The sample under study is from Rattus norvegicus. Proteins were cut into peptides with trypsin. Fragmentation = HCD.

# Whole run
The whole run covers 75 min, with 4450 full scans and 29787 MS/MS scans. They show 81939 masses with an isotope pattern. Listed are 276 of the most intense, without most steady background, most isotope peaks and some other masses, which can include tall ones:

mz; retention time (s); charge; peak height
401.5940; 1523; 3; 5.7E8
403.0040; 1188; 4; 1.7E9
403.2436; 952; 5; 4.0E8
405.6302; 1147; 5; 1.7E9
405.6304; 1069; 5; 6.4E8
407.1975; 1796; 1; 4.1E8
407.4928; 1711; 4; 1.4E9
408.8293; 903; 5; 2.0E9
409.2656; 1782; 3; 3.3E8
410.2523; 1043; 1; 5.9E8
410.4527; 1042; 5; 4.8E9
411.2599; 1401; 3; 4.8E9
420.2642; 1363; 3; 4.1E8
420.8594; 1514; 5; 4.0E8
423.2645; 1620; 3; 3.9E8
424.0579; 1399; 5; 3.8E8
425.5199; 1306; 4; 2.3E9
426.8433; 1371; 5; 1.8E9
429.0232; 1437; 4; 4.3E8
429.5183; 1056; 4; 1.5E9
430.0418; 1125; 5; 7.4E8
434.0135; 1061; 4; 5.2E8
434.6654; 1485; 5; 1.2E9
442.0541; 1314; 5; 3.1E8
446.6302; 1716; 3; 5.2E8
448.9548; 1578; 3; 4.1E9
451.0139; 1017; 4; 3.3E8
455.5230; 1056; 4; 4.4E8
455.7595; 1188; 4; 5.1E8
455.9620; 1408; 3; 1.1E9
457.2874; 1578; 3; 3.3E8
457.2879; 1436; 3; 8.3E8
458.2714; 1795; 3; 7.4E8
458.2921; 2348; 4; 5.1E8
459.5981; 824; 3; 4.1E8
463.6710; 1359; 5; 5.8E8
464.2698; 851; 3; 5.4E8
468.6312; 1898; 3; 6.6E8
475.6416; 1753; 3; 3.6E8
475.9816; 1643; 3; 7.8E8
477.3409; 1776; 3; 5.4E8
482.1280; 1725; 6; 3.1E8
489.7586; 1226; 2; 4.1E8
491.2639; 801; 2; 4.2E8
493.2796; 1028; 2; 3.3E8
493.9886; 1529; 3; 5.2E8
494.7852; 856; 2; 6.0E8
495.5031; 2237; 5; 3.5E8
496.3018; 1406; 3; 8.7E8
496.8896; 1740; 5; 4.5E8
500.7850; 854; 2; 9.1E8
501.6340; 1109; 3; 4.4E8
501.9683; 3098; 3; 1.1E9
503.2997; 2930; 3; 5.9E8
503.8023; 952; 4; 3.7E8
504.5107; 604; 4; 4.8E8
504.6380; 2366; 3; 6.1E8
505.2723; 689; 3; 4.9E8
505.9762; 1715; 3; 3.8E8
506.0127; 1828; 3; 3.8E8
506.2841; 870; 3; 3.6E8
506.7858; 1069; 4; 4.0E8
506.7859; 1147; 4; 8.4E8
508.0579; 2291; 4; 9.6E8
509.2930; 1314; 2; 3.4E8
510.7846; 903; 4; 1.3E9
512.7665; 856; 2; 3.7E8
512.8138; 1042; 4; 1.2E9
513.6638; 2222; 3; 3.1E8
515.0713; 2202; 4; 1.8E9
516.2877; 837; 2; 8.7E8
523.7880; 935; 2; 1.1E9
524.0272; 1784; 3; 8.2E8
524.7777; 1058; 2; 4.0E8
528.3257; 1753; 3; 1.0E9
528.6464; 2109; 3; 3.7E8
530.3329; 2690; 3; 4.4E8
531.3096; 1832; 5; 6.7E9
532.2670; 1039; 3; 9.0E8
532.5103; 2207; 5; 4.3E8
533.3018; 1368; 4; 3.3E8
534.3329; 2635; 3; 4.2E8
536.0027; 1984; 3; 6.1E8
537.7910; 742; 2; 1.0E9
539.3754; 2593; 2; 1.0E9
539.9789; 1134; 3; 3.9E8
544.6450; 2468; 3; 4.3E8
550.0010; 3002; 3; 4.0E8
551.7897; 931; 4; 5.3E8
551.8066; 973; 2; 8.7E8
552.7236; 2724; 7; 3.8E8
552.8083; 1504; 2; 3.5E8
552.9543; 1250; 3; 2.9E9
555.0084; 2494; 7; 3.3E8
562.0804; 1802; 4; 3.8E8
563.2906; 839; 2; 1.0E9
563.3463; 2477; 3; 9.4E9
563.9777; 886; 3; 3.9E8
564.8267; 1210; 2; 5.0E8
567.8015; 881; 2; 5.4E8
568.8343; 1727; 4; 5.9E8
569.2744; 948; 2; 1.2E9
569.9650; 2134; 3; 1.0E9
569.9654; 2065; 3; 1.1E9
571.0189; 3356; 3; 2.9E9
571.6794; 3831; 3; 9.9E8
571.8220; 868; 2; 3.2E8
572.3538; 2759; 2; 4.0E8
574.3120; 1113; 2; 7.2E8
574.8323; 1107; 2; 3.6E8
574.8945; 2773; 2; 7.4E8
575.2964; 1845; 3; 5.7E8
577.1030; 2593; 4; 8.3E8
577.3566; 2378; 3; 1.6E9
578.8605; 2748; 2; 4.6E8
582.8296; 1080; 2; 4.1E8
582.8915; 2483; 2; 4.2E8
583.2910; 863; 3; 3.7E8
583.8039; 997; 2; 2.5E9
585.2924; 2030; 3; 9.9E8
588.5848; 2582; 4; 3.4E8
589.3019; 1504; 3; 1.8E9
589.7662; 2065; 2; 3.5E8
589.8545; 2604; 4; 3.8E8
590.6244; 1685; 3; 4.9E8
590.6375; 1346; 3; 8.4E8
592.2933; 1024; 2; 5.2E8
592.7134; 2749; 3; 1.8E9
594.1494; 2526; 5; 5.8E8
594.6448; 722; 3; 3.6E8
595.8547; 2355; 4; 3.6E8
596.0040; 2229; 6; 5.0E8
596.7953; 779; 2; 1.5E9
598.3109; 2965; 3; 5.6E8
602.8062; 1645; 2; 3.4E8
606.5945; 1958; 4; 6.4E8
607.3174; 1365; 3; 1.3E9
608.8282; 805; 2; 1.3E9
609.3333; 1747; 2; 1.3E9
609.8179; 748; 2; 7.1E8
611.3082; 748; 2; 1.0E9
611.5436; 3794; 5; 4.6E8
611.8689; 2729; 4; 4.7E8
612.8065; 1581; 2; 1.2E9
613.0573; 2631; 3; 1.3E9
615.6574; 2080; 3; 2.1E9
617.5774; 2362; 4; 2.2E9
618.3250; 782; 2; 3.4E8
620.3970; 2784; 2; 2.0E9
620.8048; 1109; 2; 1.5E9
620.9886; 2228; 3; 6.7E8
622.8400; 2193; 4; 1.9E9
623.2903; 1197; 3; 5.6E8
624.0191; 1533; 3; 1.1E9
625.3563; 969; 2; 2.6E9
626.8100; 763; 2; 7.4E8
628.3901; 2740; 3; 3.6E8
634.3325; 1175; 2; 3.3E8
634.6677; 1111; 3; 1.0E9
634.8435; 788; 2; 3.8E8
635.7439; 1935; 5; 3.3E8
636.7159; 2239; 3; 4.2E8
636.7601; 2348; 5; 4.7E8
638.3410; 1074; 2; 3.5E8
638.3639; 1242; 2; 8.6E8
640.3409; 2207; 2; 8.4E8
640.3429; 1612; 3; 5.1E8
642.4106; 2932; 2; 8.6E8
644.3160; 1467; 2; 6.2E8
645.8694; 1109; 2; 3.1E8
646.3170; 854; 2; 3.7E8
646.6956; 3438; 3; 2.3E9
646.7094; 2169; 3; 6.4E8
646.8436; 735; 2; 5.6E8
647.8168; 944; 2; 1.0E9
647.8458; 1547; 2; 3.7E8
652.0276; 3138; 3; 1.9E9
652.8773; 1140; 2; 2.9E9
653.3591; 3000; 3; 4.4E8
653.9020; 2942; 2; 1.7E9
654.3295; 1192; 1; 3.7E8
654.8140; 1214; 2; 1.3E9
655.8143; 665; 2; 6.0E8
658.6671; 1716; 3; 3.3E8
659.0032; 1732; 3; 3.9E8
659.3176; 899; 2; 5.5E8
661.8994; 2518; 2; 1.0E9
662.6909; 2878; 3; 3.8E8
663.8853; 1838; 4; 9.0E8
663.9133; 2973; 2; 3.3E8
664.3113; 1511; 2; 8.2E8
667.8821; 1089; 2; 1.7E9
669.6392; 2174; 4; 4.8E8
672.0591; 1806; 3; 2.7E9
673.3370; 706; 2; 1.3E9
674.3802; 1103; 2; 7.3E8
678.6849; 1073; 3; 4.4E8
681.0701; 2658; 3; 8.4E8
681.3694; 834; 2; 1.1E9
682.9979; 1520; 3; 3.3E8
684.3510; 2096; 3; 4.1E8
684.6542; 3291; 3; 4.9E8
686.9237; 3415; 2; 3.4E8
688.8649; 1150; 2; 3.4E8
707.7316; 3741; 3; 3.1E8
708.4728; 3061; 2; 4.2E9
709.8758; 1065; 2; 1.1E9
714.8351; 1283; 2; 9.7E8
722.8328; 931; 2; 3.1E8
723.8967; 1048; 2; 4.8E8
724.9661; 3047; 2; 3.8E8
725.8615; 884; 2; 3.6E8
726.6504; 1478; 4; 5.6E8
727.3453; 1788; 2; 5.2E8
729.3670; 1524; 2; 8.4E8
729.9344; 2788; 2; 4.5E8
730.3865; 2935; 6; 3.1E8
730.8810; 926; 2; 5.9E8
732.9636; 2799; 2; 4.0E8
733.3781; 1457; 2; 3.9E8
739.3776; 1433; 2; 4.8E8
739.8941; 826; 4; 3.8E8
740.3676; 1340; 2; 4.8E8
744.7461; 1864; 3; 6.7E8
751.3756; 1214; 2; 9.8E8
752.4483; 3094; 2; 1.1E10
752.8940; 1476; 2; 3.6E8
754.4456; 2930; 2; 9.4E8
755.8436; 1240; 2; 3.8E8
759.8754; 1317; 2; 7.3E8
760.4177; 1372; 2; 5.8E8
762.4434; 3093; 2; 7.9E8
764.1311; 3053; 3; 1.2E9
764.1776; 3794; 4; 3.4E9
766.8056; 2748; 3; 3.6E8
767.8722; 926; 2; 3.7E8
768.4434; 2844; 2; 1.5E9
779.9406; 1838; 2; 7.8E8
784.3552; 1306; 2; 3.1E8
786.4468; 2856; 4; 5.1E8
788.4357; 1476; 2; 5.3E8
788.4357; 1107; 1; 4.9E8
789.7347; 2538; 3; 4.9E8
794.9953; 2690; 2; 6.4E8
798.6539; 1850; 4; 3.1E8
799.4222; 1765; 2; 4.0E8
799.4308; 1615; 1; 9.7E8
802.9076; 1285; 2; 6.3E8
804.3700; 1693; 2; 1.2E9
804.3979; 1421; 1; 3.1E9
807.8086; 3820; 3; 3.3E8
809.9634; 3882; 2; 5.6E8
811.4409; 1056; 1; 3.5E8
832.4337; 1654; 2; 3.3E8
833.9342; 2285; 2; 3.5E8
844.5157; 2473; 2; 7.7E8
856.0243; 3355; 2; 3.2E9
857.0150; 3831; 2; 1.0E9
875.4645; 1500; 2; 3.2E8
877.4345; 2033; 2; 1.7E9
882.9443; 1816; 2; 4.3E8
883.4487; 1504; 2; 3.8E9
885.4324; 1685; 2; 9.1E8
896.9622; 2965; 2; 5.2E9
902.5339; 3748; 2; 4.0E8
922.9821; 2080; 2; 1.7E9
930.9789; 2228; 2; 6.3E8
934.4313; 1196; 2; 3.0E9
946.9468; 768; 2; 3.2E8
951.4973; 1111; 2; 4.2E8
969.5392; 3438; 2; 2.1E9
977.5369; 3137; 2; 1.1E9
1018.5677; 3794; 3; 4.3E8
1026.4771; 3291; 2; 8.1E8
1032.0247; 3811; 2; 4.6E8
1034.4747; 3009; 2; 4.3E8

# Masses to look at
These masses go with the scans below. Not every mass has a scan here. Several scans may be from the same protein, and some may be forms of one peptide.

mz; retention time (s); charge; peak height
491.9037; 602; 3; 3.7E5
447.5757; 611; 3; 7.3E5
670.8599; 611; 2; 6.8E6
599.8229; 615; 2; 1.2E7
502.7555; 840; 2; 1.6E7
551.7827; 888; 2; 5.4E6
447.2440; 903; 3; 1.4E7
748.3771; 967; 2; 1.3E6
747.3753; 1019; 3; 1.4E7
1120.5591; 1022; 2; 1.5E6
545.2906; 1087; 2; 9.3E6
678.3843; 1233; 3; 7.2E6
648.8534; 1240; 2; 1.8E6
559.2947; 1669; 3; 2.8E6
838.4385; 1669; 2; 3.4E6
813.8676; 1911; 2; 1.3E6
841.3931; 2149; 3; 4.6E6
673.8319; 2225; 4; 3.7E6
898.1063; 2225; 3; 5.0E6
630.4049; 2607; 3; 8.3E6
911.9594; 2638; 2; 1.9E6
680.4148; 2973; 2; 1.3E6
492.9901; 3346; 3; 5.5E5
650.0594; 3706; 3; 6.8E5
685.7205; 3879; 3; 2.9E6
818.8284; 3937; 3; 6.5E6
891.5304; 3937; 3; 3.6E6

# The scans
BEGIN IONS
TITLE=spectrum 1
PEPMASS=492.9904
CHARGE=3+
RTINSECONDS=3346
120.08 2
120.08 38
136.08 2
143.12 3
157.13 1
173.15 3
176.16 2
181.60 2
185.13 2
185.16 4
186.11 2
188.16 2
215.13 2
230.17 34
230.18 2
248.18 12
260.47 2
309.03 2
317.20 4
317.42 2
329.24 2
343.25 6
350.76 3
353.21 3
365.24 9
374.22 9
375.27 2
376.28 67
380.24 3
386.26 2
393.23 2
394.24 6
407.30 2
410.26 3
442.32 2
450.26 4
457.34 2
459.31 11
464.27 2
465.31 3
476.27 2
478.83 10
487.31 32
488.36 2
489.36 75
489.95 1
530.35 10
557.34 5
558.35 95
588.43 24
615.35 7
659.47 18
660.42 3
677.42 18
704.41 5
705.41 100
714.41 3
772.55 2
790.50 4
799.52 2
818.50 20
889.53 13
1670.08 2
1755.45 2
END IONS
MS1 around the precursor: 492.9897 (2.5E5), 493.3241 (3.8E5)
Peptide call: [TMT6plex]-SGLAFLAVIK[TMT6plex]
Match probability: 0.99
Source protein: Calmin (Clmn, A0A8I5ZQ75)
Matched peaks: immonium F at 120.08, int. LA-CO at 157.13, int. LA at 185.13, whole tag at 230.17, b1 at 317.20, b2 at 374.22, y1 at 376.28, a3 at 459.31, b3 at 487.31, y2 at 489.36, a4 at 530.35, b4 at 558.35, y3 at 588.43, y4 at 659.47, a5 at 677.42, b5 at 705.41, y5 at 772.55, a6 at 790.50, b6 at 818.50, b7 at 889.53

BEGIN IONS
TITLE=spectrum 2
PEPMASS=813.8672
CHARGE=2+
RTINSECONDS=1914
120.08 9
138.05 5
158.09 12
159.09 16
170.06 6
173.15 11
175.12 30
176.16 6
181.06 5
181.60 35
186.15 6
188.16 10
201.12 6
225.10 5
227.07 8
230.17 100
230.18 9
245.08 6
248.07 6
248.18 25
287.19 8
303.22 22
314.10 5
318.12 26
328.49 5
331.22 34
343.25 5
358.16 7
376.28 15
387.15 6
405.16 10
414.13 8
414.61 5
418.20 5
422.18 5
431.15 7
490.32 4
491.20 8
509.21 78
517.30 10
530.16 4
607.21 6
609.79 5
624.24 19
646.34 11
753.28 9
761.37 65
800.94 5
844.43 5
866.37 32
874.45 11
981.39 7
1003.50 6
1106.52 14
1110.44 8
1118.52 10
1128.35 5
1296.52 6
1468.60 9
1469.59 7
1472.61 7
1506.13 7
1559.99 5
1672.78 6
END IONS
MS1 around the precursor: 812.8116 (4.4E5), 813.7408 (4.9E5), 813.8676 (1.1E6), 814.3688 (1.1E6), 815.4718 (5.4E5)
Peptide call: [TMT6plex]-TWEDIEDSSC[Carbamidomethyl]R
Match probability: 0.99
Source protein: Histone-lysine N-methyltransferase SETDB1 (Setdb1, D4A081)
Matched peaks: y1-NH3 at 158.09, immonium W at 159.09, y1 at 175.12, int. ED-H2O at 227.07, whole tag at 230.17, int. ED at 245.08, int. SC[Carbamidomethyl] at 248.07, a1 at 303.22, y2-NH3 at 318.12, b1 at 331.22, int. EDI at 358.16, y3-NH3 at 405.16, y3 at 422.18, int. WED at 431.15, y8²⁺ at 491.20, y4 at 509.21, b2 at 517.30, y5-NH3 at 607.21, y5 at 624.24, b3 at 646.34, y6 at 753.28, b4 at 761.37, y7 at 866.37, b5 at 874.45, y8 at 981.39, b6 at 1003.50, y9 at 1110.44, b7 at 1118.52, y10 at 1296.52

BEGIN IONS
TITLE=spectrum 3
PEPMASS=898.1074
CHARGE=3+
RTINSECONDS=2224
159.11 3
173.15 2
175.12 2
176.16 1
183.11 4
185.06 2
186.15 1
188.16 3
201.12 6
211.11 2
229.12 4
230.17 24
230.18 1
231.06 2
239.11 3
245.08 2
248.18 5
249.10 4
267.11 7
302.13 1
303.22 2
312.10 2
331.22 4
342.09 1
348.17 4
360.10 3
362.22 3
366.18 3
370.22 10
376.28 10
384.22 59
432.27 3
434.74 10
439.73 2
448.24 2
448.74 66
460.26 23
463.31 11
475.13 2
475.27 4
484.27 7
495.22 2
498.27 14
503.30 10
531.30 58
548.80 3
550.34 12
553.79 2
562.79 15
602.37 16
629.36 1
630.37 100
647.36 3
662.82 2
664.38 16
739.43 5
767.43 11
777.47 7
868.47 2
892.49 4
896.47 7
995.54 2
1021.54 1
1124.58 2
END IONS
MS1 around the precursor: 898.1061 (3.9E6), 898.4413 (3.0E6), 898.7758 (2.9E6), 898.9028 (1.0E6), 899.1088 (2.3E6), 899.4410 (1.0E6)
Peptide call: [TMT6plex]-TEAVHEVEMSVDDEDINSSK[TMT6plex]
Match probability: 0.99
Source protein: Anillin, actin binding protein (Anln, A0A8I6AE50)
Matched peaks: int. EV-CO at 201.12, int. EV-H2O at 211.11, int. EV at 229.12, whole tag at 230.17, int. DD at 231.06, int. HE-CO at 239.11, int. DE at 245.08, int. HE-H2O at 249.10, int. HE at 267.11, int. SVD at 302.13, a1 at 303.22, b1 at 331.22, int. DDE-H2O at 342.09, int. VHE-H2O at 348.17, int. DDE at 360.10, int. VHE at 366.18, y1 at 376.28, b5²⁺ at 384.22, a2 at 432.27, b6-H2O²⁺ at 439.73, b6²⁺ at 448.74, b2 at 460.26, y2 at 463.31, int. DDED at 475.13, int. HEVE at 495.22, b7²⁺ at 498.27, a3 at 503.30, b3 at 531.30, y3 at 550.34, b8-H2O²⁺ at 553.79, b8²⁺ at 562.79, a4 at 602.37, b4 at 630.37, y4-NH3 at 647.36, b10-H2O²⁺ at 662.82, y4 at 664.38, a5 at 739.43, b5 at 767.43, y5 at 777.47, a6 at 868.47, y6 at 892.49, b6 at 896.47, b7 at 995.54, y7 at 1021.54, b8 at 1124.58

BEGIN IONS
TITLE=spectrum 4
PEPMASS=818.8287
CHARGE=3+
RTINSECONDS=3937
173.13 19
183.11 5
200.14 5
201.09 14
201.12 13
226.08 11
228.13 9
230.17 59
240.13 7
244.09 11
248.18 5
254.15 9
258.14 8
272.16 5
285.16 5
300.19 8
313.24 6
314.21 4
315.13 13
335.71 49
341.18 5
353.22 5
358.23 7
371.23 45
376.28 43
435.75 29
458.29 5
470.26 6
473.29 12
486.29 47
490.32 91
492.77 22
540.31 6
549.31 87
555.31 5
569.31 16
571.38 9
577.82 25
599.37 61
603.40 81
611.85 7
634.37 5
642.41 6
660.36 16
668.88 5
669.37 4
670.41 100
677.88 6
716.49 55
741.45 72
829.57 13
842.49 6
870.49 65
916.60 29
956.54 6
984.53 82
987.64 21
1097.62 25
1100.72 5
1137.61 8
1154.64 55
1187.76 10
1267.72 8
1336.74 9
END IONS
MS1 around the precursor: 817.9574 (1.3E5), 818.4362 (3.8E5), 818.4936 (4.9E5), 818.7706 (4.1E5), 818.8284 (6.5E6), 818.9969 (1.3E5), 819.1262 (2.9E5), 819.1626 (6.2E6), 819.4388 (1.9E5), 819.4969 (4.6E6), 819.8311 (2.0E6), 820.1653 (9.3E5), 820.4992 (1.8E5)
Peptide call: [TMT6plex]-GAQLAAENLGISLASLLLNK[TMT6plex]
Match probability: 0.99
Source protein: Porphobilinogen deaminase (Hmbs, A0A8I5ZK51)
Matched peaks: int. IS-CO at 173.13, int. IS-H2O at 183.11, int. NL-CO at 200.14, int. AE at 201.09, int. IS at 201.12, int. EN-H2O at 226.08, int. NL at 228.13, whole tag at 230.17, int. GIS-H2O at 240.13, int. EN at 244.09, int. SLA-H2O at 254.15, int. GIS at 258.14, int. SLA at 272.16, int. NLG at 285.16, int. ISL at 314.21, int. AEN at 315.13, b2 at 358.23, int. LGIS at 371.23, y1 at 376.28, a3 at 458.29, y2-NH3 at 473.29, b3 at 486.29, y2 at 490.32, a4 at 571.38, b4 at 599.37, y3 at 603.40, y10-NH3²⁺ at 642.41, b5 at 670.41, y4 at 716.49, b6 at 741.45, y5 at 829.57, a7 at 842.49, b7 at 870.49, y6 at 916.60, a8 at 956.54, b8 at 984.53, y7 at 987.64, b9 at 1097.62, y8 at 1100.72, b10-NH3 at 1137.61, b10 at 1154.64, y9 at 1187.76, b11 at 1267.72, b12-H2O at 1336.74

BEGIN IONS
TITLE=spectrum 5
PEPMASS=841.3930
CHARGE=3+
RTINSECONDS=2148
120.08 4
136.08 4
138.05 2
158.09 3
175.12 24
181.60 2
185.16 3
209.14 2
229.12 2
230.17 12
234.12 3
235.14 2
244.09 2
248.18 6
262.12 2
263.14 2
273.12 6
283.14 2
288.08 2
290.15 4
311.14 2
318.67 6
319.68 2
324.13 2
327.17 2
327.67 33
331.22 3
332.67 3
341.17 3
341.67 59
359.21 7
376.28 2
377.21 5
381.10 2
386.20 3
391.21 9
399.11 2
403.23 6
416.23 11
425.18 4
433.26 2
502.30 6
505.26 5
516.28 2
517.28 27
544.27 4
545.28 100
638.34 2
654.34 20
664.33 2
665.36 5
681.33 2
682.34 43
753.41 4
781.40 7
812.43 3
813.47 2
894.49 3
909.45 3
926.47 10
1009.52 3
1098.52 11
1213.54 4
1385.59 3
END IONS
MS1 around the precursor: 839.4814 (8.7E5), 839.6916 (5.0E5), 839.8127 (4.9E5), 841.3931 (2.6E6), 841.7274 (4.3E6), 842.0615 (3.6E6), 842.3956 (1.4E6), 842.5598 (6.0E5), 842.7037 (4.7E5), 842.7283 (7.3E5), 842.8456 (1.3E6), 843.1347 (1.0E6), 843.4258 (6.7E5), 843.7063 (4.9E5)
Peptide call: [TMT6plex]-EGEHVIDQGDDGDNFYVIDR
Match probability: 0.99
Source protein: cAMP-dependent protein kinase type II-beta regulatory subunit (Prkar2b, P12369)
Matched peaks: immonium F at 120.08, immonium Y at 136.08, y1-NH3 at 158.09, y1 at 175.12, int. ID at 229.12, whole tag at 230.17, int. NF-CO at 234.12, int. YV-CO at 235.14, int. DQ at 244.09, int. NF at 262.12, int. YV at 263.14, y2-NH3 at 273.12, int. FY-CO at 283.14, int. GDD at 288.08, y2 at 290.15, int. FY at 311.14, int. GEH at 324.13, a1 at 331.22, b4-H2O²⁺ at 332.67, b4²⁺ at 341.67, b1 at 359.21, y3-NH3 at 386.20, b5²⁺ at 391.21, y3 at 403.23, b2 at 416.23, int. NFY at 425.18, y4 at 502.30, b7²⁺ at 505.26, a3 at 517.28, b3 at 545.28, a4 at 654.34, b4-H2O at 664.33, y5 at 665.36, b4 at 682.34, a5 at 753.41, b5 at 781.40, y6 at 812.43, b6 at 894.49, y7-NH3 at 909.45, y7 at 926.47, b7 at 1009.52, y9 at 1098.52, y10 at 1213.54, y12 at 1385.59

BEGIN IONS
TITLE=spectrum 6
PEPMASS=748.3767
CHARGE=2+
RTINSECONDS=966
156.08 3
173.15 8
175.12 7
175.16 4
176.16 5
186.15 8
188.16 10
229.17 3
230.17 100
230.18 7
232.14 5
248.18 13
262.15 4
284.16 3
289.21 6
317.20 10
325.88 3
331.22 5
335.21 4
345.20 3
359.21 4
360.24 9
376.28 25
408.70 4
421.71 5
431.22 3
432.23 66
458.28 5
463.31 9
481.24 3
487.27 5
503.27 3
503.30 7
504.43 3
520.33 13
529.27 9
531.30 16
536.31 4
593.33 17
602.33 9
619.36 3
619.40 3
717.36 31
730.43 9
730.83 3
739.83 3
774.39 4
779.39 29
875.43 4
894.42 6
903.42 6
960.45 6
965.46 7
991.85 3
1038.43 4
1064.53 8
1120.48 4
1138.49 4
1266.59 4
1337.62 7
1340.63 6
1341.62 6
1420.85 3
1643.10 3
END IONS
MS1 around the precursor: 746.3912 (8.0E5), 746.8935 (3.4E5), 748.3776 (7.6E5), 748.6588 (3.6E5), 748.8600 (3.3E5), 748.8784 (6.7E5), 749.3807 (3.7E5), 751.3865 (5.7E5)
Peptide call: [TMT6plex]-SDVADGEGC[Carbamidomethyl]K[TMT6plex]
Match probability: 0.99
Source protein: Lon protease homolog 2, peroxisomal (Lonp2, Q3MIB4)
Matched peaks: whole tag at 230.17, a1 at 289.21, b1 at 317.20, y1 at 376.28, b2 at 432.23, a3 at 503.30, b3 at 531.30, y2 at 536.31, y3 at 593.33, b4 at 602.33, b5 at 717.36, b6 at 774.39, y5 at 779.39, a7 at 875.43, y6 at 894.42, b7 at 903.42, b8 at 960.45, y7 at 965.46, y8 at 1064.53, b9 at 1120.48

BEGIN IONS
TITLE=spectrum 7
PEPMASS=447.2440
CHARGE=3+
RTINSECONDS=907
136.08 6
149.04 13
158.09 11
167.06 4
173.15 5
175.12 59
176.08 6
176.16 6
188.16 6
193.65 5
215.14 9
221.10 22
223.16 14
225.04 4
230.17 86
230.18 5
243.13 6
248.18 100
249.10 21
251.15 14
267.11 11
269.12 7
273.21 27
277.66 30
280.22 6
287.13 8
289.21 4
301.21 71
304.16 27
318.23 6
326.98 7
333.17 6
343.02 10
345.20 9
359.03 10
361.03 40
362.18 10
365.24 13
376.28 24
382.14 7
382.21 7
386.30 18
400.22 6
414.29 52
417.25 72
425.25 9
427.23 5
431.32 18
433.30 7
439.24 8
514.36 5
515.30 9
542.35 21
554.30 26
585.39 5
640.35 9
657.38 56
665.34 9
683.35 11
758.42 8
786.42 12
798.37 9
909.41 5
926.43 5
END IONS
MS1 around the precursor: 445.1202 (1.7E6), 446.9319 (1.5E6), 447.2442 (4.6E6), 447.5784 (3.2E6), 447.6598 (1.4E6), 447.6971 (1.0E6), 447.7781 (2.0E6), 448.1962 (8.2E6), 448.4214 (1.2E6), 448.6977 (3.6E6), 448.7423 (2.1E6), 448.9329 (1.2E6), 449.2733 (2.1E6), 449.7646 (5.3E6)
Peptide call: [TMT6plex]-AIQDEHLER
Match probability: 0.99
Source protein: Transmembrane protein 266 (Tmem266, D3ZYW8)
Matched peaks: y1-NH3 at 158.09, y1 at 175.12, int. LE-CO at 215.14, int. HL-CO at 223.16, whole tag at 230.17, int. LE at 243.13, int. EH-H2O at 249.10, int. HL at 251.15, int. EH at 267.11, a1 at 273.21, y4²⁺ at 277.66, y2-NH3 at 287.13, b1 at 301.21, y2 at 304.16, y5-H2O²⁺ at 333.17, int. DEH at 382.14, a2 at 386.30, y3-NH3 at 400.22, b2 at 414.29, y3 at 417.25, a3 at 514.36, b3 at 542.35, y4 at 554.30, b4-NH3 at 640.35, b4 at 657.38, y5-H2O at 665.34, y5 at 683.35, a5 at 758.42, b5 at 786.42, y6 at 798.37, y7-NH3 at 909.41, y7 at 926.43

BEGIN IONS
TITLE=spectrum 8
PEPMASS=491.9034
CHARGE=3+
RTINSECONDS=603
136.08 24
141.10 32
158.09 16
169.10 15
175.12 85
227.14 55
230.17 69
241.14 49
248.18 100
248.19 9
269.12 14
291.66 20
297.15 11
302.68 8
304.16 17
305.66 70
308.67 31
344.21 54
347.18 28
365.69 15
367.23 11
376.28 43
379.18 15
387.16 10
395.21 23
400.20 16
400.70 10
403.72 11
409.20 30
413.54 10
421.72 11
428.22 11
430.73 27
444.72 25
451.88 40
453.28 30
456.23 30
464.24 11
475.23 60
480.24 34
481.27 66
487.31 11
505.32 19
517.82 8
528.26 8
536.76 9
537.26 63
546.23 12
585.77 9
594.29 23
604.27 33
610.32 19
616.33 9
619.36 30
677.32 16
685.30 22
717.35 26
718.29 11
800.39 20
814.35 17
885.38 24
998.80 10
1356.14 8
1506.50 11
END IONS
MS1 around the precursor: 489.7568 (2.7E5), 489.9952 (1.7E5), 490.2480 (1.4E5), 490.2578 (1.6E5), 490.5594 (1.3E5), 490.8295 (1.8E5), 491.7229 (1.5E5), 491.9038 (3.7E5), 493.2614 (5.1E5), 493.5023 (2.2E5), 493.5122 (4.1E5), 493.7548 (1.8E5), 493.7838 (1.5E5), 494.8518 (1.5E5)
Peptide call: [TMT6plex]-NHEM[Oxidation]LEGNER
Match probability: 0.99
Source protein: Glutamate receptor 2 (Gria2, P19491)
Matched peaks: y1-NH3 at 158.09, y1 at 175.12, whole tag at 230.17, b2²⁺ at 241.14, b3-NH3²⁺ at 297.15, y2 at 304.16, b3²⁺ at 305.66, b1 at 344.21, b4²⁺ at 379.18, a2 at 453.28, b2-NH3 at 464.24, y4 at 475.23, b2 at 481.27, b8²⁺ at 585.77, y5 at 604.27, b3 at 610.32, y6 at 717.35, y7-CH4SO at 800.39

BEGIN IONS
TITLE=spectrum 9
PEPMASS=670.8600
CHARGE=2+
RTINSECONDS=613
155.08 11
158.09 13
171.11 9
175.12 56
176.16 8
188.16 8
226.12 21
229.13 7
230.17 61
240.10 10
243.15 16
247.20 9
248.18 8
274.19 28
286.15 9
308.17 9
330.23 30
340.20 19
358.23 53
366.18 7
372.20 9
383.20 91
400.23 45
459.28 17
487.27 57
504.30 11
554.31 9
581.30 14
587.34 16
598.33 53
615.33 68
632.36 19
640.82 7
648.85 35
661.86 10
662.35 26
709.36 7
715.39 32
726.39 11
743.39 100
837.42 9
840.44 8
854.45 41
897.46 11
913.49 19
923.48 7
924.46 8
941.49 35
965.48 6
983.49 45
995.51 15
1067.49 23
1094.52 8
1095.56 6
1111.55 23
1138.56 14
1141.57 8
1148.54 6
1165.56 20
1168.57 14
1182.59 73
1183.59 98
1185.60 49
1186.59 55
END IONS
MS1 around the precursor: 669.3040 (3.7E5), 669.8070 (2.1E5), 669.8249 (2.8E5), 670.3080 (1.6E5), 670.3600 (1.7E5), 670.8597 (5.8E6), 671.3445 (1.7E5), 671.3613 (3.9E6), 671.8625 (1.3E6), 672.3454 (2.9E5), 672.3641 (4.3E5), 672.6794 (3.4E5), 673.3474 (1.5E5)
Peptide call: [TMT6plex]-QEQQPTPGAR
Match probability: 0.99
Source protein: RCG37609 (rCG_37609, A6K813)
Matched peaks: int. PG at 155.08, y1-NH3 at 158.09, y1 at 175.12, int. QP at 226.12, y2-NH3 at 229.13, whole tag at 230.17, y3-NH3 at 286.15, a1 at 330.23, b1 at 358.23, y4-NH3 at 383.20, y4 at 400.23, a2 at 459.28, b2 at 487.27, y6-NH3 at 581.30, a3 at 587.34, y6 at 598.33, b3 at 615.33, parent-H2O²⁺ at 661.86, parent-NH3²⁺ at 662.35, y7-NH3 at 709.36, a4 at 715.39, y7 at 726.39, b4 at 743.39, y8-NH3 at 837.42, b5 at 840.44, y8 at 854.45, a6 at 913.49, b6-H2O at 923.48, b6-NH3 at 924.46, b6 at 941.49, y9-H2O at 965.48, y9 at 983.49, b8 at 1095.56

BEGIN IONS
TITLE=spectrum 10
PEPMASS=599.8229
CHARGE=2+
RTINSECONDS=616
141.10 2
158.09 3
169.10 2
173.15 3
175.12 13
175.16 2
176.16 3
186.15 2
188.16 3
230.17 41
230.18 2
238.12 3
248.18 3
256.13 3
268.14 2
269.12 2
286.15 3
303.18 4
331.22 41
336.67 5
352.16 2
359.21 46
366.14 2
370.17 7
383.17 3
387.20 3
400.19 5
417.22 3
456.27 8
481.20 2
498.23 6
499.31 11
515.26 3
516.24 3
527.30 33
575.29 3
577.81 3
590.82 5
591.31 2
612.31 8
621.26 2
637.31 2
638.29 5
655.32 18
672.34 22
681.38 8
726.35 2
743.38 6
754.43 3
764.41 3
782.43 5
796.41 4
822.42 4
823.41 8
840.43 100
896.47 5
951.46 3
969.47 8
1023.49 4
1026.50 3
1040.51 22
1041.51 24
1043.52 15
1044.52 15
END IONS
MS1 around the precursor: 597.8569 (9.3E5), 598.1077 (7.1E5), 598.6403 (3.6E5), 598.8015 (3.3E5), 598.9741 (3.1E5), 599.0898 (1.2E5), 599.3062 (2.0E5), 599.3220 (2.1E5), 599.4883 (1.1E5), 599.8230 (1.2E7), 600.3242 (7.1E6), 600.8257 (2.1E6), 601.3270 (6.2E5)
Peptide call: [TMT6plex]-EPAPGTNQR
Match probability: 0.99
Source protein: COP9 signalosome subunit 7A (Cops7a, G3V8Z9)
Matched peaks: int. PA-CO at 141.10, y1-NH3 at 158.09, int. PA at 169.10, y1 at 175.12, whole tag at 230.17, int. PGT-H2O at 238.12, int. PGT at 256.13, y2-NH3 at 286.15, y2 at 303.18, a1 at 331.22, y6²⁺ at 336.67, b1 at 359.21, int. PGTN at 370.17, y3-NH3 at 400.19, y3 at 417.22, b2 at 456.27, int. PGTNQ at 498.23, a3 at 499.31, b3 at 527.30, y5 at 575.29, parent-H2O²⁺ at 590.82, parent-NH3²⁺ at 591.31, y6-NH3 at 655.32, y6 at 672.34, b5 at 681.38, y7-NH3 at 726.35, y7 at 743.38, a6 at 754.43, b6-H2O at 764.41, b6 at 782.43, y8-H2O at 822.42, y8-NH3 at 823.41, y8 at 840.43, b7 at 896.47

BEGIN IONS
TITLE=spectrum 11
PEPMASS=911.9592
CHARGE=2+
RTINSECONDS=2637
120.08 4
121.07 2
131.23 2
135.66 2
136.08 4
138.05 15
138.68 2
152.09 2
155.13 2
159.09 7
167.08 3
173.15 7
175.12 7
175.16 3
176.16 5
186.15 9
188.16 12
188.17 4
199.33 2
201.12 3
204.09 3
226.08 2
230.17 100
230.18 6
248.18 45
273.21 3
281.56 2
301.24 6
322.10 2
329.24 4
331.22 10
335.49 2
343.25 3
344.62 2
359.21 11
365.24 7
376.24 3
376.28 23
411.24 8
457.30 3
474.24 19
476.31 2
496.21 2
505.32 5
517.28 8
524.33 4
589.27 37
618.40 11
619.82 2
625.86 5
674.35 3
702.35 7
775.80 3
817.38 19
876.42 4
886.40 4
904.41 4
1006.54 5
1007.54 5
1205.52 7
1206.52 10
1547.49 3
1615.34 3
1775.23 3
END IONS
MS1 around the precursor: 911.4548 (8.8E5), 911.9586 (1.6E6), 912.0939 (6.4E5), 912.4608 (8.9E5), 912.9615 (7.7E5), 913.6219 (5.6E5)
Peptide call: [TMT6plex]-EDDLDSWDLEK[TMT6plex]
Match probability: 0.99
Source protein: C2 calcium-dependent domain containing 2 (C2cd2, A6IQH6)
Matched peaks: immonium W at 159.09, whole tag at 230.17, a1 at 331.22, b1 at 359.21, y1 at 376.28, b2 at 474.24, y2 at 505.32, b3 at 589.27, y3 at 618.40, a4 at 674.35, b4 at 702.35, b5 at 817.38, a6 at 876.42, b6-H2O at 886.40, b6 at 904.41, y6 at 1006.54, y6 M+1 at 1007.54, b8 at 1205.52, b8 M+1 at 1206.52

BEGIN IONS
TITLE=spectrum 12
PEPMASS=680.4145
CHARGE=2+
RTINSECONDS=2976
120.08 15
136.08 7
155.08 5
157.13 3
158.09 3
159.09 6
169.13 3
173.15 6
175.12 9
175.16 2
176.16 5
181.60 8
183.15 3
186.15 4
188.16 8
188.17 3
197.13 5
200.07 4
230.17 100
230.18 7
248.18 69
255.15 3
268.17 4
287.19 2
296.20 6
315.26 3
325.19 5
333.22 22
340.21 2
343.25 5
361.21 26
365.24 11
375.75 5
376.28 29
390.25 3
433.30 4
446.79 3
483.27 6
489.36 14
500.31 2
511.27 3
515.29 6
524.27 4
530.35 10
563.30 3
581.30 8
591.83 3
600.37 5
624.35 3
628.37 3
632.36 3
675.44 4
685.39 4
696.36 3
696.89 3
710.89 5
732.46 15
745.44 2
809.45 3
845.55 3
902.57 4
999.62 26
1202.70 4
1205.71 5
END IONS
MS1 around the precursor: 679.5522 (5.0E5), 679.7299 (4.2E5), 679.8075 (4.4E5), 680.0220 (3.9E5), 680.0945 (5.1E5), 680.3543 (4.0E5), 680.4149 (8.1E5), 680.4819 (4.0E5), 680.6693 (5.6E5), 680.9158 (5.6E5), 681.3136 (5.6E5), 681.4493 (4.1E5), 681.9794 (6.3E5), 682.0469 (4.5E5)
Peptide call: [TMT6plex]-MPGIGWLK[TMT6plex]
Match probability: 0.99
Source protein: Caytaxin (Atcay, Q1M168)
Matched peaks: immonium W at 159.09, whole tag at 230.17, int. PGI at 268.17, int. PGIG at 325.19, a1 at 333.22, b1 at 361.21, y1 at 376.28, y2 at 489.36, y7²⁺ at 500.31, int. PGIGW at 511.27, b3 at 515.29, a4 at 600.37, int. PGIGWL at 624.35, b4 at 628.37, y3 at 675.44, b5 at 685.39, y4 at 732.46, y5 at 845.55, y6 at 902.57, y7 at 999.62

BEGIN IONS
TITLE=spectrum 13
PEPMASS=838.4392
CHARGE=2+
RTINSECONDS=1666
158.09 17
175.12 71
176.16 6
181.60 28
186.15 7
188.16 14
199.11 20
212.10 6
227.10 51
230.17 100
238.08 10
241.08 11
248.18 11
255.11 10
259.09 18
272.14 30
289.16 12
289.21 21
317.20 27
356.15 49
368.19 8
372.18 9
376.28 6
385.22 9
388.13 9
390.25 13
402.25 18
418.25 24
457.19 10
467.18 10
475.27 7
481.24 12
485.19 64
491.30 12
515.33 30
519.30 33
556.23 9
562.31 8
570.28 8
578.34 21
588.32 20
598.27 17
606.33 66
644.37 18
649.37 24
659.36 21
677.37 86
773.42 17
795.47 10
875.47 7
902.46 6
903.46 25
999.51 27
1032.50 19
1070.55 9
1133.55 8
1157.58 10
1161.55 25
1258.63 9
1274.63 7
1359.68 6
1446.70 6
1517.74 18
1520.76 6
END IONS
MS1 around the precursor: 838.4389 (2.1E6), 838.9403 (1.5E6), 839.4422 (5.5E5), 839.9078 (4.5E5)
Peptide call: [TMT6plex]-STTSAPEEEILNR
Match probability: 0.99
Source protein: Pro-apoptotic WT1 regulator (Pawr, A0ABK0M1Z1)
Matched peaks: y1-NH3 at 158.09, y1 at 175.12, int. PE-CO at 199.11, int. PE at 227.10, whole tag at 230.17, int. EE-H2O at 241.08, int. EE at 259.09, y2-NH3 at 272.14, y2 at 289.16, a1 at 289.21, b1 at 317.20, int. PEE at 356.15, int. EEI at 372.18, y3-NH3 at 385.22, int. EEE at 388.13, a2 at 390.25, y3 at 402.25, b2 at 418.25, int. PEEE at 485.19, a3 at 491.30, y4 at 515.33, b3 at 519.30, a4 at 578.34, b4-H2O at 588.32, int. PEEEI at 598.27, b4 at 606.33, y5 at 644.37, a5 at 649.37, b5-H2O at 659.36, b5 at 677.37, y6 at 773.42, a7 at 875.47, y7 at 902.46, b7 at 903.46, y8 at 999.51, b8 at 1032.50, y9 at 1070.55, a9 at 1133.55, y10 at 1157.58, b9 at 1161.55, y11 at 1258.63, b10 at 1274.63, y12 at 1359.68

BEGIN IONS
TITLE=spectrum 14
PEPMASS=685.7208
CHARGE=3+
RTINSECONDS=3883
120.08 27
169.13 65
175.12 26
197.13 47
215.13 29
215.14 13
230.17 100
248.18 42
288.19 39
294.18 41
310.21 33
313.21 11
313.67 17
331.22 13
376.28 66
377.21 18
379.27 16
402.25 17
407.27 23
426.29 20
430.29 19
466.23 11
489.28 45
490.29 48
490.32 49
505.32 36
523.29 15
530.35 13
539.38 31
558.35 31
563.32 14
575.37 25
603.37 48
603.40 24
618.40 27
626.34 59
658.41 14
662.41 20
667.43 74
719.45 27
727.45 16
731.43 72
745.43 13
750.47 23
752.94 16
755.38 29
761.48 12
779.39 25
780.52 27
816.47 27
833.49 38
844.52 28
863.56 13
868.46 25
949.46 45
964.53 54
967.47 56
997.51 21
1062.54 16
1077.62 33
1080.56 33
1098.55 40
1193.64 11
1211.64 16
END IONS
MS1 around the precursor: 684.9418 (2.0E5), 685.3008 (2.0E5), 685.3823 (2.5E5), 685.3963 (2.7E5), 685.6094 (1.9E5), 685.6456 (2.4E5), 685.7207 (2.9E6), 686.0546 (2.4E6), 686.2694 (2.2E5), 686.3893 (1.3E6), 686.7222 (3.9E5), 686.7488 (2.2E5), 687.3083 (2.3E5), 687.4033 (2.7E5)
Peptide call: [TMT6plex]-M[Oxidation]LIQILTELEHSGIGR
Match probability: 0.99
Source protein: Serine/threonine-protein kinase mTOR (Mtor, P42346)
Matched peaks: y1 at 175.12, whole tag at 230.17, y6²⁺ at 313.67, b1 at 377.21, y4 at 402.25, b2-CH4SO at 426.29, y5 at 489.28, b2 at 490.29, b3-CH4SO at 539.38, a3 at 575.37, b3 at 603.37, y6 at 626.34, b4-CH4SO at 667.43, b4 at 731.43, y7 at 755.38, b5-CH4SO at 780.52, b5 at 844.52, y8 at 868.46, y9 at 997.51, y10 at 1098.55, y11 at 1211.64
Likely interfering peptide: [TMT6plex]-WFTDTSIILFLNK[TMT6plex]/3 at m/z 686.07, with y1 at 376.28, y2 at 490.32, b2 at 563.32, y3 at 603.40, y4 at 750.47, b4 at 779.39, y5 at 863.56, b6 at 967.47, b7 at 1080.56, b8 at 1193.64

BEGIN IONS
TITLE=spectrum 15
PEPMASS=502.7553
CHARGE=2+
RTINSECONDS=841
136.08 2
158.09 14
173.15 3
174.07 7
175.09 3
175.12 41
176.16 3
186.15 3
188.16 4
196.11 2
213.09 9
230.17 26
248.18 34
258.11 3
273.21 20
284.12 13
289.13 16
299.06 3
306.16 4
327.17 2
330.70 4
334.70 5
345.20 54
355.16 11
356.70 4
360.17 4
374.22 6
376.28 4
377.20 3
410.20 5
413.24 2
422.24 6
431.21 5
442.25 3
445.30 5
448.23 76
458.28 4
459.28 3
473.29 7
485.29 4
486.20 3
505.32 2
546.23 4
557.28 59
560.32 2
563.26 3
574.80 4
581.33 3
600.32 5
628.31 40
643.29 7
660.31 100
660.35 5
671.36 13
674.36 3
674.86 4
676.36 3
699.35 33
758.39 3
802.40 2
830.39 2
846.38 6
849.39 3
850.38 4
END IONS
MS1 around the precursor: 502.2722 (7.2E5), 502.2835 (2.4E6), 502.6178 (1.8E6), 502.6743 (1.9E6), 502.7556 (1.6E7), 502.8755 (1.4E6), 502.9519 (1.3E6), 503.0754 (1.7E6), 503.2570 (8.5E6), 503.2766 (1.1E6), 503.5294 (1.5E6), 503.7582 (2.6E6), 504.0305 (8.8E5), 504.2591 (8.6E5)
Peptide call: [TMT6plex]-DPDAAMR
Match probability: 0.99
Source protein: SLIT-ROBO Rho GTPase activating protein 3 (Srgap3, A0A8I6GHT9)
Matched peaks: y1-NH3 at 158.09, y1 at 175.12, int. PD at 213.09, whole tag at 230.17, int. DAA at 258.11, int. PDA at 284.12, y2-NH3 at 289.13, y2 at 306.16, b1 at 345.20, int. PDAA at 355.16, y3-NH3 at 360.17, y3 at 377.20, y4-NH3 at 431.21, b2 at 442.25, y4 at 448.23, int. PDAAM at 486.20, y5-NH3 at 546.23, b3 at 557.28, y5 at 563.26, a4 at 600.32, b4 at 628.31, y6-NH3 at 643.29, y6 at 660.31, a5 at 671.36, b5 at 699.35, a6 at 802.40, b6 at 830.39

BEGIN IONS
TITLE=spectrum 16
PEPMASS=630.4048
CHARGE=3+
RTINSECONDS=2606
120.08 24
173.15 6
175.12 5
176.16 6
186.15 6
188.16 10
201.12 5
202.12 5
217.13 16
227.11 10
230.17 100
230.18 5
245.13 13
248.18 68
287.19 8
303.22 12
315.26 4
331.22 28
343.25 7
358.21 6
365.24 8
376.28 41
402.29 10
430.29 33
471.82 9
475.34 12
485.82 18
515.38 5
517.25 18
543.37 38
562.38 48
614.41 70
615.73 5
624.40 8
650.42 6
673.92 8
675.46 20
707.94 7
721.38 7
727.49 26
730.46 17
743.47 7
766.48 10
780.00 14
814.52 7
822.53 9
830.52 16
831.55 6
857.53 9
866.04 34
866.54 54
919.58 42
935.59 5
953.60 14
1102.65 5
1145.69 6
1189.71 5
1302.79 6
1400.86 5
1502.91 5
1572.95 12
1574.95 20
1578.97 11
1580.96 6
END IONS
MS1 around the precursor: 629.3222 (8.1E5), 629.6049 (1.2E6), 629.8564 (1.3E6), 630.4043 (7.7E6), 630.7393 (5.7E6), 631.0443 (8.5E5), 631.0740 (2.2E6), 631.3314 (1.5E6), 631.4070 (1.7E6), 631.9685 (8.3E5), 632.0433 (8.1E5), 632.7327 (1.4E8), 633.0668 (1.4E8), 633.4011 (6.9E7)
Peptide call: [TMT6plex]-TVLAISRPFISVK[TMT6plex]
Match probability: 0.99
Source protein: Caytaxin (Atcay, Q1M168)
Matched peaks: immonium F at 120.08, int. IS at 201.12, int. PF-CO at 217.13, whole tag at 230.17, int. PF at 245.13, a1 at 303.22, b1 at 331.22, int. PFI at 358.21, y1 at 376.28, a2 at 402.29, b2 at 430.29, y2 at 475.34, b7²⁺ at 485.82, a3 at 515.38, b3 at 543.37, y3 at 562.38, b4 at 614.41, parent-H2O³⁺ at 624.40, y10²⁺ at 673.92, y4 at 675.46, b11²⁺ at 707.94, b5 at 727.49, y11²⁺ at 730.46, y12²⁺ at 780.00, b6 at 814.52, y5 at 822.53, y6 at 919.58, b7-NH3 at 953.60, y8-NH3 at 1145.69

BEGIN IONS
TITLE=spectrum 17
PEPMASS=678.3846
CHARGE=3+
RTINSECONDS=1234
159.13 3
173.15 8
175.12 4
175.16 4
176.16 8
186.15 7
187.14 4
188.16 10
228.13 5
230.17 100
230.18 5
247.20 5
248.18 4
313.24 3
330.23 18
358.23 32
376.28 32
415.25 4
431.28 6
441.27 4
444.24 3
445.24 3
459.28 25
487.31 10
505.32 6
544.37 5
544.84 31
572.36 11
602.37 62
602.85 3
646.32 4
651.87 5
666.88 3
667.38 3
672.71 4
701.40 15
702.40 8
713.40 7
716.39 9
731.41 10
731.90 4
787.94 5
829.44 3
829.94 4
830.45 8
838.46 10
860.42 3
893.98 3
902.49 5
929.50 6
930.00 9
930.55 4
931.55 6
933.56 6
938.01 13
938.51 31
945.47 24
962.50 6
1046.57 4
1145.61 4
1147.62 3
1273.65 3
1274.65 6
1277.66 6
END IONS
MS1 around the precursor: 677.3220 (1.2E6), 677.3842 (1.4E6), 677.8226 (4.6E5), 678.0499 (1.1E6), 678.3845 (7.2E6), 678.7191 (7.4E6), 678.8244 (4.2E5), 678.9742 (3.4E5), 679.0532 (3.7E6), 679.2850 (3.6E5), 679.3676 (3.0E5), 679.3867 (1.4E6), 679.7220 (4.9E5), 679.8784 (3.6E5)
Peptide call: [TMT6plex]-QTIEEDK[TMT6plex]EPEK[TMT6plex]
Match probability: 0.99
Source protein: Protein PALS1 (Pals1, B4F7E7)
Matched peaks: whole tag at 230.17, a1 at 330.23, b1 at 358.23, y1 at 376.28, a2 at 431.28, b2-H2O at 441.27, b2 at 459.28, y2-H2O at 487.31, y2 at 505.32, a3 at 544.37, y5²⁺ at 544.84, b3 at 572.36, y3 at 602.37, b7²⁺ at 651.87, y7²⁺ at 666.88, y7²⁺ M+1 at 667.38, parent-NH3³⁺ at 672.71, b4 at 701.40, y4-H2O at 713.40, b8²⁺ at 716.39, y4 at 731.41, y9²⁺ at 787.94, b10²⁺ at 829.44, y10-NH3²⁺ at 829.94, b5 at 830.45, y10²⁺ at 838.46, b6 at 945.47

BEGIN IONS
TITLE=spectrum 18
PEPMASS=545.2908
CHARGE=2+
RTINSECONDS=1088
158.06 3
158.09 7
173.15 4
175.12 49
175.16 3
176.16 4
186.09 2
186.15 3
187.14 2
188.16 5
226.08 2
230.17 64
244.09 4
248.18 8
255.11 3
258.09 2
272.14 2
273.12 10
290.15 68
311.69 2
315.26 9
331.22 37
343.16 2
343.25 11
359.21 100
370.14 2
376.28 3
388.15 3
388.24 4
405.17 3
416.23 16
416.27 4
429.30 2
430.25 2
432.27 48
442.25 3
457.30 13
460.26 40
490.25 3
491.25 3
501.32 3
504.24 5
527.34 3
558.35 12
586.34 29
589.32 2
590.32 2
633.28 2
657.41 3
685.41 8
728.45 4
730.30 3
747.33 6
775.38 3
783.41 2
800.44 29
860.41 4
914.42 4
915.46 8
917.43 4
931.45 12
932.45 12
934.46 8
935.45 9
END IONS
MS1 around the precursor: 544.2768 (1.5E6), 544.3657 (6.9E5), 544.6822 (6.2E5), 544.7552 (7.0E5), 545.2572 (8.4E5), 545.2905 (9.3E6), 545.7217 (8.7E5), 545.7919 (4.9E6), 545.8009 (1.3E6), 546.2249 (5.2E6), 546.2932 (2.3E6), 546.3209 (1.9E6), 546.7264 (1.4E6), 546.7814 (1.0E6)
Peptide call: [TMT6plex]-LNEVDDR
Match probability: 0.99
Source protein: Zinc finger FYVE domain-containing protein (Zfyve9, A6JYW0)
Matched peaks: y1-NH3 at 158.09, y1 at 175.12, whole tag at 230.17, y2-H2O at 272.14, y2-NH3 at 273.12, y2 at 290.15, a1 at 315.26, int. NEV at 343.16, b1 at 343.25, y3-NH3 at 388.15, y3 at 405.17, a2 at 429.30, b2 at 457.30, y4 at 504.24, a3 at 558.35, b3 at 586.34, y5 at 633.28, a4 at 657.41, b4 at 685.41, y6-NH3 at 730.30, y6 at 747.33, b5-NH3 at 783.41, b5 at 800.44, b6 at 915.46

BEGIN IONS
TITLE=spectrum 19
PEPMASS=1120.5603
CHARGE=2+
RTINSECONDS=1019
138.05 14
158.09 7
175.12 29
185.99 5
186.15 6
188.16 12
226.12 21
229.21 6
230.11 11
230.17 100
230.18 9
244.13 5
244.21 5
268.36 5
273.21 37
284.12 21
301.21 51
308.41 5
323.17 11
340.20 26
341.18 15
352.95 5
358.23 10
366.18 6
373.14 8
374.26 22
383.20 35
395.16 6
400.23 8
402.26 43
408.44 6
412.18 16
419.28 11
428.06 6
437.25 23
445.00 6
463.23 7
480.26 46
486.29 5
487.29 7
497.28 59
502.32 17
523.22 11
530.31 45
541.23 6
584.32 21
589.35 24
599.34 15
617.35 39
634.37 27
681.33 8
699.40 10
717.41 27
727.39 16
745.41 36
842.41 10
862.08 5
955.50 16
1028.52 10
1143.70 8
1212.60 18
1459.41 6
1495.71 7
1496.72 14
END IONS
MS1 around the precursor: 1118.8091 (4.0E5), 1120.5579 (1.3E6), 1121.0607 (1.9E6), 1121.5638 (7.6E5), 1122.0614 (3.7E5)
Peptide call: [TMT6plex]-ATQSQPADQELGSNSPPQR
Match probability: 0.99
Source protein: RCG37609 (rCG_37609, A6K813)
Matched peaks: y1-NH3 at 158.09, y1 at 175.12, int. QP at 226.12, int. TQ at 230.11, whole tag at 230.17, a1 at 273.21, int. PAD at 284.12, b1 at 301.21, int. PPQ at 323.17, int. DQE at 373.14, a2 at 374.26, y3-NH3 at 383.20, y3 at 400.23, b2 at 402.26, int. QPAD at 412.18, y4-NH3 at 480.26, y4 at 497.28, a3 at 502.32, b3 at 530.31, int. PADQE at 541.23, y5 at 584.32, a4 at 589.35, b4-H2O at 599.34, b4 at 617.35, y6-NH3 at 681.33, a5 at 717.41, b5-H2O at 727.39, b5 at 745.41, y8 at 842.41, y9 at 955.50, b8 at 1028.52, y11 at 1212.60, y14 at 1495.71

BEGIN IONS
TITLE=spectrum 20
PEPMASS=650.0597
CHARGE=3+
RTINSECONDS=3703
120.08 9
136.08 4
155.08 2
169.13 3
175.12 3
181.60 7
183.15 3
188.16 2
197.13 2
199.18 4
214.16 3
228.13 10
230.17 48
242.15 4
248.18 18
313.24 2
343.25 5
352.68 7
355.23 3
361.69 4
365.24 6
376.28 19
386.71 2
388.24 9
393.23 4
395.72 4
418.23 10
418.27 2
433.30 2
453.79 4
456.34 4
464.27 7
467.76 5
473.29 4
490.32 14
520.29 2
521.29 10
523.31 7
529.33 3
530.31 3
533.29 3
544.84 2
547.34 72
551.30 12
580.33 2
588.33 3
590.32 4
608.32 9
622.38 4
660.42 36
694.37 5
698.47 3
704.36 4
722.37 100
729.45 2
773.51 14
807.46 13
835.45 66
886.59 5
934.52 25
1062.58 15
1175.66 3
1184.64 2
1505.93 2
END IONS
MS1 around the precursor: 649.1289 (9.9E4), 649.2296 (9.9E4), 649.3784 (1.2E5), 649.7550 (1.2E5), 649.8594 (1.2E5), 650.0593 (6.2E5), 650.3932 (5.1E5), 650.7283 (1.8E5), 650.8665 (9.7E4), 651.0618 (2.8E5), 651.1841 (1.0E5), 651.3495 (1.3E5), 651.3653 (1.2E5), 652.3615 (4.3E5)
Peptide call: [TMT6plex]-YAGSNIVQLLIGNK[TMT6plex]
Match probability: 0.99
Source protein: Ras-related protein Rab-43 (Rab43, Q53B90)
Matched peaks: immonium Y at 136.08, int. QL-CO at 214.16, int. NI at 228.13, whole tag at 230.17, int. QL at 242.15, int. QLL at 355.23, a1 at 365.24, y1 at 376.28, b1 at 393.23, b2 at 464.27, y2-NH3 at 473.29, y2 at 490.32, b3 at 521.29, y3-H2O at 529.33, y3-NH3 at 530.31, y3 at 547.34, a4 at 580.33, b4-H2O at 590.32, b4 at 608.32, y4 at 660.42, a5 at 694.37, b5-H2O at 704.36, b5 at 722.37, y5 at 773.51, a6 at 807.46, b6 at 835.45, y6 at 886.59, b7 at 934.52, b8 at 1062.58, b9 at 1175.66

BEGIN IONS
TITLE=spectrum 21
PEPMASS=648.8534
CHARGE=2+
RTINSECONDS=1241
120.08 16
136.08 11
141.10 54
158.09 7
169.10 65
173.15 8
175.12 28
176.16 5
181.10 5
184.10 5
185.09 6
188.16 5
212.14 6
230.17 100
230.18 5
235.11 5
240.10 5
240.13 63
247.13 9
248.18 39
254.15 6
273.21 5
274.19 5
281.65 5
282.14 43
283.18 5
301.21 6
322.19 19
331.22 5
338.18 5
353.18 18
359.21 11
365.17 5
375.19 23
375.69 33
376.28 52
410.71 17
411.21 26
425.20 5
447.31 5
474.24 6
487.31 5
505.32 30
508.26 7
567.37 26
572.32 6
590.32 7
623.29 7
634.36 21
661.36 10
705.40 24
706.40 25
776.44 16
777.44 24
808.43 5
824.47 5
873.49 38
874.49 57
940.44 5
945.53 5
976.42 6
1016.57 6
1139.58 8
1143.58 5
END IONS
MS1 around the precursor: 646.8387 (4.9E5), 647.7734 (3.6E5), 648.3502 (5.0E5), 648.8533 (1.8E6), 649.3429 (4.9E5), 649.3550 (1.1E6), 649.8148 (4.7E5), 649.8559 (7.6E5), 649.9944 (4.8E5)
Peptide call: [Acetyl]-AAPAAPAAEEK[TMT6plex]
Match probability: 0.99
Source protein: 1,4-alpha-glucan branching enzyme (Gbe1, A0A0G2JTB2)
Matched peaks: b2 at 185.09, whole tag at 230.17, int. APA at 240.13, a3 at 254.15, b3 at 282.14, b4 at 353.18, y1 at 376.28, y2-H2O at 487.31, y2 at 505.32, y3 at 634.36, y4 at 705.40, y5 at 776.44, y6 at 873.49

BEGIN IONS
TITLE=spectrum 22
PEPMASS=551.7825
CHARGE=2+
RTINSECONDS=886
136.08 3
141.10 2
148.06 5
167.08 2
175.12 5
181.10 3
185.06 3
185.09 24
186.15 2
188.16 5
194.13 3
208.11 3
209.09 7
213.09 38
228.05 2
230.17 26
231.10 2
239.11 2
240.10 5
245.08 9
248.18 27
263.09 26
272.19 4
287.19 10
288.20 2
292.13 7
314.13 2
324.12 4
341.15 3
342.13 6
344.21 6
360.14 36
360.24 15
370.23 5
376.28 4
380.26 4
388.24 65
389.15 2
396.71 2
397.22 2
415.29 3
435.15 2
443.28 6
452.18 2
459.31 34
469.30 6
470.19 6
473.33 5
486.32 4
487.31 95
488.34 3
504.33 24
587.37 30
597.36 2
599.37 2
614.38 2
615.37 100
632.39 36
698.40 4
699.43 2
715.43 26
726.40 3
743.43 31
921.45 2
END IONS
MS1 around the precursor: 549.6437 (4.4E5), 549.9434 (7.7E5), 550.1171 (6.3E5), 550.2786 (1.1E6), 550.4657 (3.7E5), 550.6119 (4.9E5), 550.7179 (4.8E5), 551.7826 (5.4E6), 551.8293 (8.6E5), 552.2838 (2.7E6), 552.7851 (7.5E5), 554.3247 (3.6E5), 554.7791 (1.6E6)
Peptide call: [TMT6plex]-GTVQQPDE
Match probability: 0.99
Source protein: Large ribosomal subunit protein uL6 (Rpl9, P17077)
Matched peaks: y1 at 148.06, int. PD-CO at 185.09, int. PD at 213.09, whole tag at 230.17, y2-H2O at 245.08, y2 at 263.09, b1 at 287.19, int. QPD at 341.15, y3-H2O at 342.13, y3 at 360.14, a2 at 360.24, b2-H2O at 370.23, b2 at 388.24, a3 at 459.31, b3-H2O at 469.30, y4-H2O at 470.19, b3 at 487.31, a4 at 587.37, b4-H2O at 597.36, b4 at 615.37, a5 at 715.43, b5-NH3 at 726.40, b5 at 743.43

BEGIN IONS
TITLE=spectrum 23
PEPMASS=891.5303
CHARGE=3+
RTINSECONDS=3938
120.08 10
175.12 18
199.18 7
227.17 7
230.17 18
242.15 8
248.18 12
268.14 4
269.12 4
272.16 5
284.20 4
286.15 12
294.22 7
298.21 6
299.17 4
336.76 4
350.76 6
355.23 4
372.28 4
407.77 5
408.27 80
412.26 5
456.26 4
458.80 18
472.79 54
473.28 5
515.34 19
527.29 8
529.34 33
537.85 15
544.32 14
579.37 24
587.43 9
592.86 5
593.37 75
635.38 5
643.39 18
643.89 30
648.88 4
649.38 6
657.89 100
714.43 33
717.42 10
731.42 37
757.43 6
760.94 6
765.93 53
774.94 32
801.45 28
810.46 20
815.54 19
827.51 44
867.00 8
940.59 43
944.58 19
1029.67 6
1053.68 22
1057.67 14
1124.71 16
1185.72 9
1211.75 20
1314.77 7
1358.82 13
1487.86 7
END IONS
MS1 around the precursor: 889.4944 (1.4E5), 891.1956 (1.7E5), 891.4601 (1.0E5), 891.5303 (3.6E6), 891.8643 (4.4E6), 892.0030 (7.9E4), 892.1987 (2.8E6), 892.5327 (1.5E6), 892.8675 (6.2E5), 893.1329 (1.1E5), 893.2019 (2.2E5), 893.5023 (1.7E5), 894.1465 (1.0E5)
Peptide call: [TMT6plex]-K[TMT6plex]LDELQEFSAIILAVAGLQR
Match probability: 0.99
Source protein: Porphobilinogen deaminase (Hmbs, A0A8I5ZK51)
Matched peaks: immonium F at 120.08, y1 at 175.12, int. II-CO at 199.18, int. II at 227.17, whole tag at 230.17, int. LQ at 242.15, int. SAI at 272.16, int. LAV at 284.20, y2-NH3 at 286.15, b1²⁺ at 294.22, int. AII at 298.21, int. GLQ at 299.17, b2²⁺ at 350.76, int. LAVA at 355.23, b3²⁺ at 408.27, y4-NH3 at 456.26, b4²⁺ at 472.79, y4 at 473.28, y5-NH3 at 527.29, b5²⁺ at 529.34, y5 at 544.32, b1 at 587.43, b6²⁺ at 593.37, y6 at 643.39, b7-H2O²⁺ at 648.88, b7-NH3²⁺ at 649.38, b7²⁺ at 657.89, y7 at 714.43, b8²⁺ at 731.42, b9-H2O²⁺ at 765.93, b9²⁺ at 774.94, b10-H2O²⁺ at 801.45, b10²⁺ at 810.46, b3 at 815.54, y8 at 827.51, b11²⁺ at 867.00, y9 at 940.59, b4 at 944.58, a5 at 1029.67, y10 at 1053.68, b5 at 1057.67, y11 at 1124.71, b6 at 1185.72, y12 at 1211.75, b7 at 1314.77, y13 at 1358.82, y14 at 1487.86

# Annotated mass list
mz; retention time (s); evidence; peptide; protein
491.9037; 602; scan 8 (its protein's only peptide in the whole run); [TMT6plex]-NHEM[Oxidation]LEGNER; Gria2 (rests on one peptide)
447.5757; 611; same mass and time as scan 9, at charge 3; [TMT6plex]-QEQQPTPGAR; RCG37609 (A6K813)
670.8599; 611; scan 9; [TMT6plex]-QEQQPTPGAR; RCG37609 (A6K813)
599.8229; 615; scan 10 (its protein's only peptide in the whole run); [TMT6plex]-EPAPGTNQR; Cops7a (rests on one peptide)
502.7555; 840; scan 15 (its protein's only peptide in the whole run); [TMT6plex]-DPDAAMR; Srgap3 (rests on one peptide)
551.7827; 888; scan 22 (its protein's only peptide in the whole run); [TMT6plex]-GTVQQPDE; Rpl9 (rests on one peptide)
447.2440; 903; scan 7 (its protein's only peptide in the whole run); [TMT6plex]-AIQDEHLER; Tmem266 (rests on one peptide)
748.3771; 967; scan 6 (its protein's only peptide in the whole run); [TMT6plex]-SDVADGEGC[Carbamidomethyl]K[TMT6plex]; Lonp2 (rests on one peptide)
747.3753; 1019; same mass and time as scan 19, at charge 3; [TMT6plex]-ATQSQPADQELGSNSPPQR; RCG37609 (A6K813)
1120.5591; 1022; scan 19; [TMT6plex]-ATQSQPADQELGSNSPPQR; RCG37609 (A6K813)
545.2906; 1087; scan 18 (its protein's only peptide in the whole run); [TMT6plex]-LNEVDDR; Zfyve9 (rests on one peptide)
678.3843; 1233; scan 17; [TMT6plex]-QTIEEDK[TMT6plex]EPEK[TMT6plex]; Pals1
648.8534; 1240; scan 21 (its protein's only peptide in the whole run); [Acetyl]-AAPAAPAAEEK[TMT6plex]; Gbe1 (rests on one peptide)
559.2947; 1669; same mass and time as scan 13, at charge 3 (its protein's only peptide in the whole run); [TMT6plex]-STTSAPEEEILNR; Pawr (rests on one peptide)
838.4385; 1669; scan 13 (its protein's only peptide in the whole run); [TMT6plex]-STTSAPEEEILNR; Pawr (rests on one peptide)
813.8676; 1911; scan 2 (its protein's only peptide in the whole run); [TMT6plex]-TWEDIEDSSC[Carbamidomethyl]R; Setdb1 (rests on one peptide)
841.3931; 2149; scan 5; [TMT6plex]-EGEHVIDQGDDGDNFYVIDR; Prkar2b
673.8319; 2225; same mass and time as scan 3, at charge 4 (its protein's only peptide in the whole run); [TMT6plex]-TEAVHEVEMSVDDEDINSSK[TMT6plex]; Anln (rests on one peptide)
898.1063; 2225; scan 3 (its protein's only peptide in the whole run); [TMT6plex]-TEAVHEVEMSVDDEDINSSK[TMT6plex]; Anln (rests on one peptide)
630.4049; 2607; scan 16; [TMT6plex]-TVLAISRPFISVK[TMT6plex]; Atcay
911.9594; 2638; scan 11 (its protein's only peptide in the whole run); [TMT6plex]-EDDLDSWDLEK[TMT6plex]; C2cd2 (rests on one peptide)
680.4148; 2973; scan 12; [TMT6plex]-MPGIGWLK[TMT6plex]; Atcay
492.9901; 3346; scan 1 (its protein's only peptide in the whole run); [TMT6plex]-SGLAFLAVIK[TMT6plex]; Clmn (rests on one peptide)
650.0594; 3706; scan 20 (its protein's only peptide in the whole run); [TMT6plex]-YAGSNIVQLLIGNK[TMT6plex]; Rab43 (rests on one peptide)
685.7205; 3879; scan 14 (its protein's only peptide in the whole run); [TMT6plex]-M[Oxidation]LIQILTELEHSGIGR; Mtor (rests on one peptide)
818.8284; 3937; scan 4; [TMT6plex]-GAQLAAENLGISLASLLLNK[TMT6plex]; Hmbs
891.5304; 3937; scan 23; [TMT6plex]-K[TMT6plex]LDELQEFSAIILAVAGLQR; Hmbs

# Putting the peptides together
- Scans 4 and 23: 2 peptides of Porphobilinogen deaminase (Hmbs, A0A8I5ZK51). These scans cover residues 248-267 and 398-417 of its 433 residues.
- Scans 9 and 19: 2 peptides of RCG37609 (rCG_37609, A6K813). These scans cover residues 6-34 of its 498 residues.
- Scans 12 and 16: 2 peptides of Caytaxin (Atcay, Q1M168). These scans cover residues 244-251 and 279-291 of its 372 residues.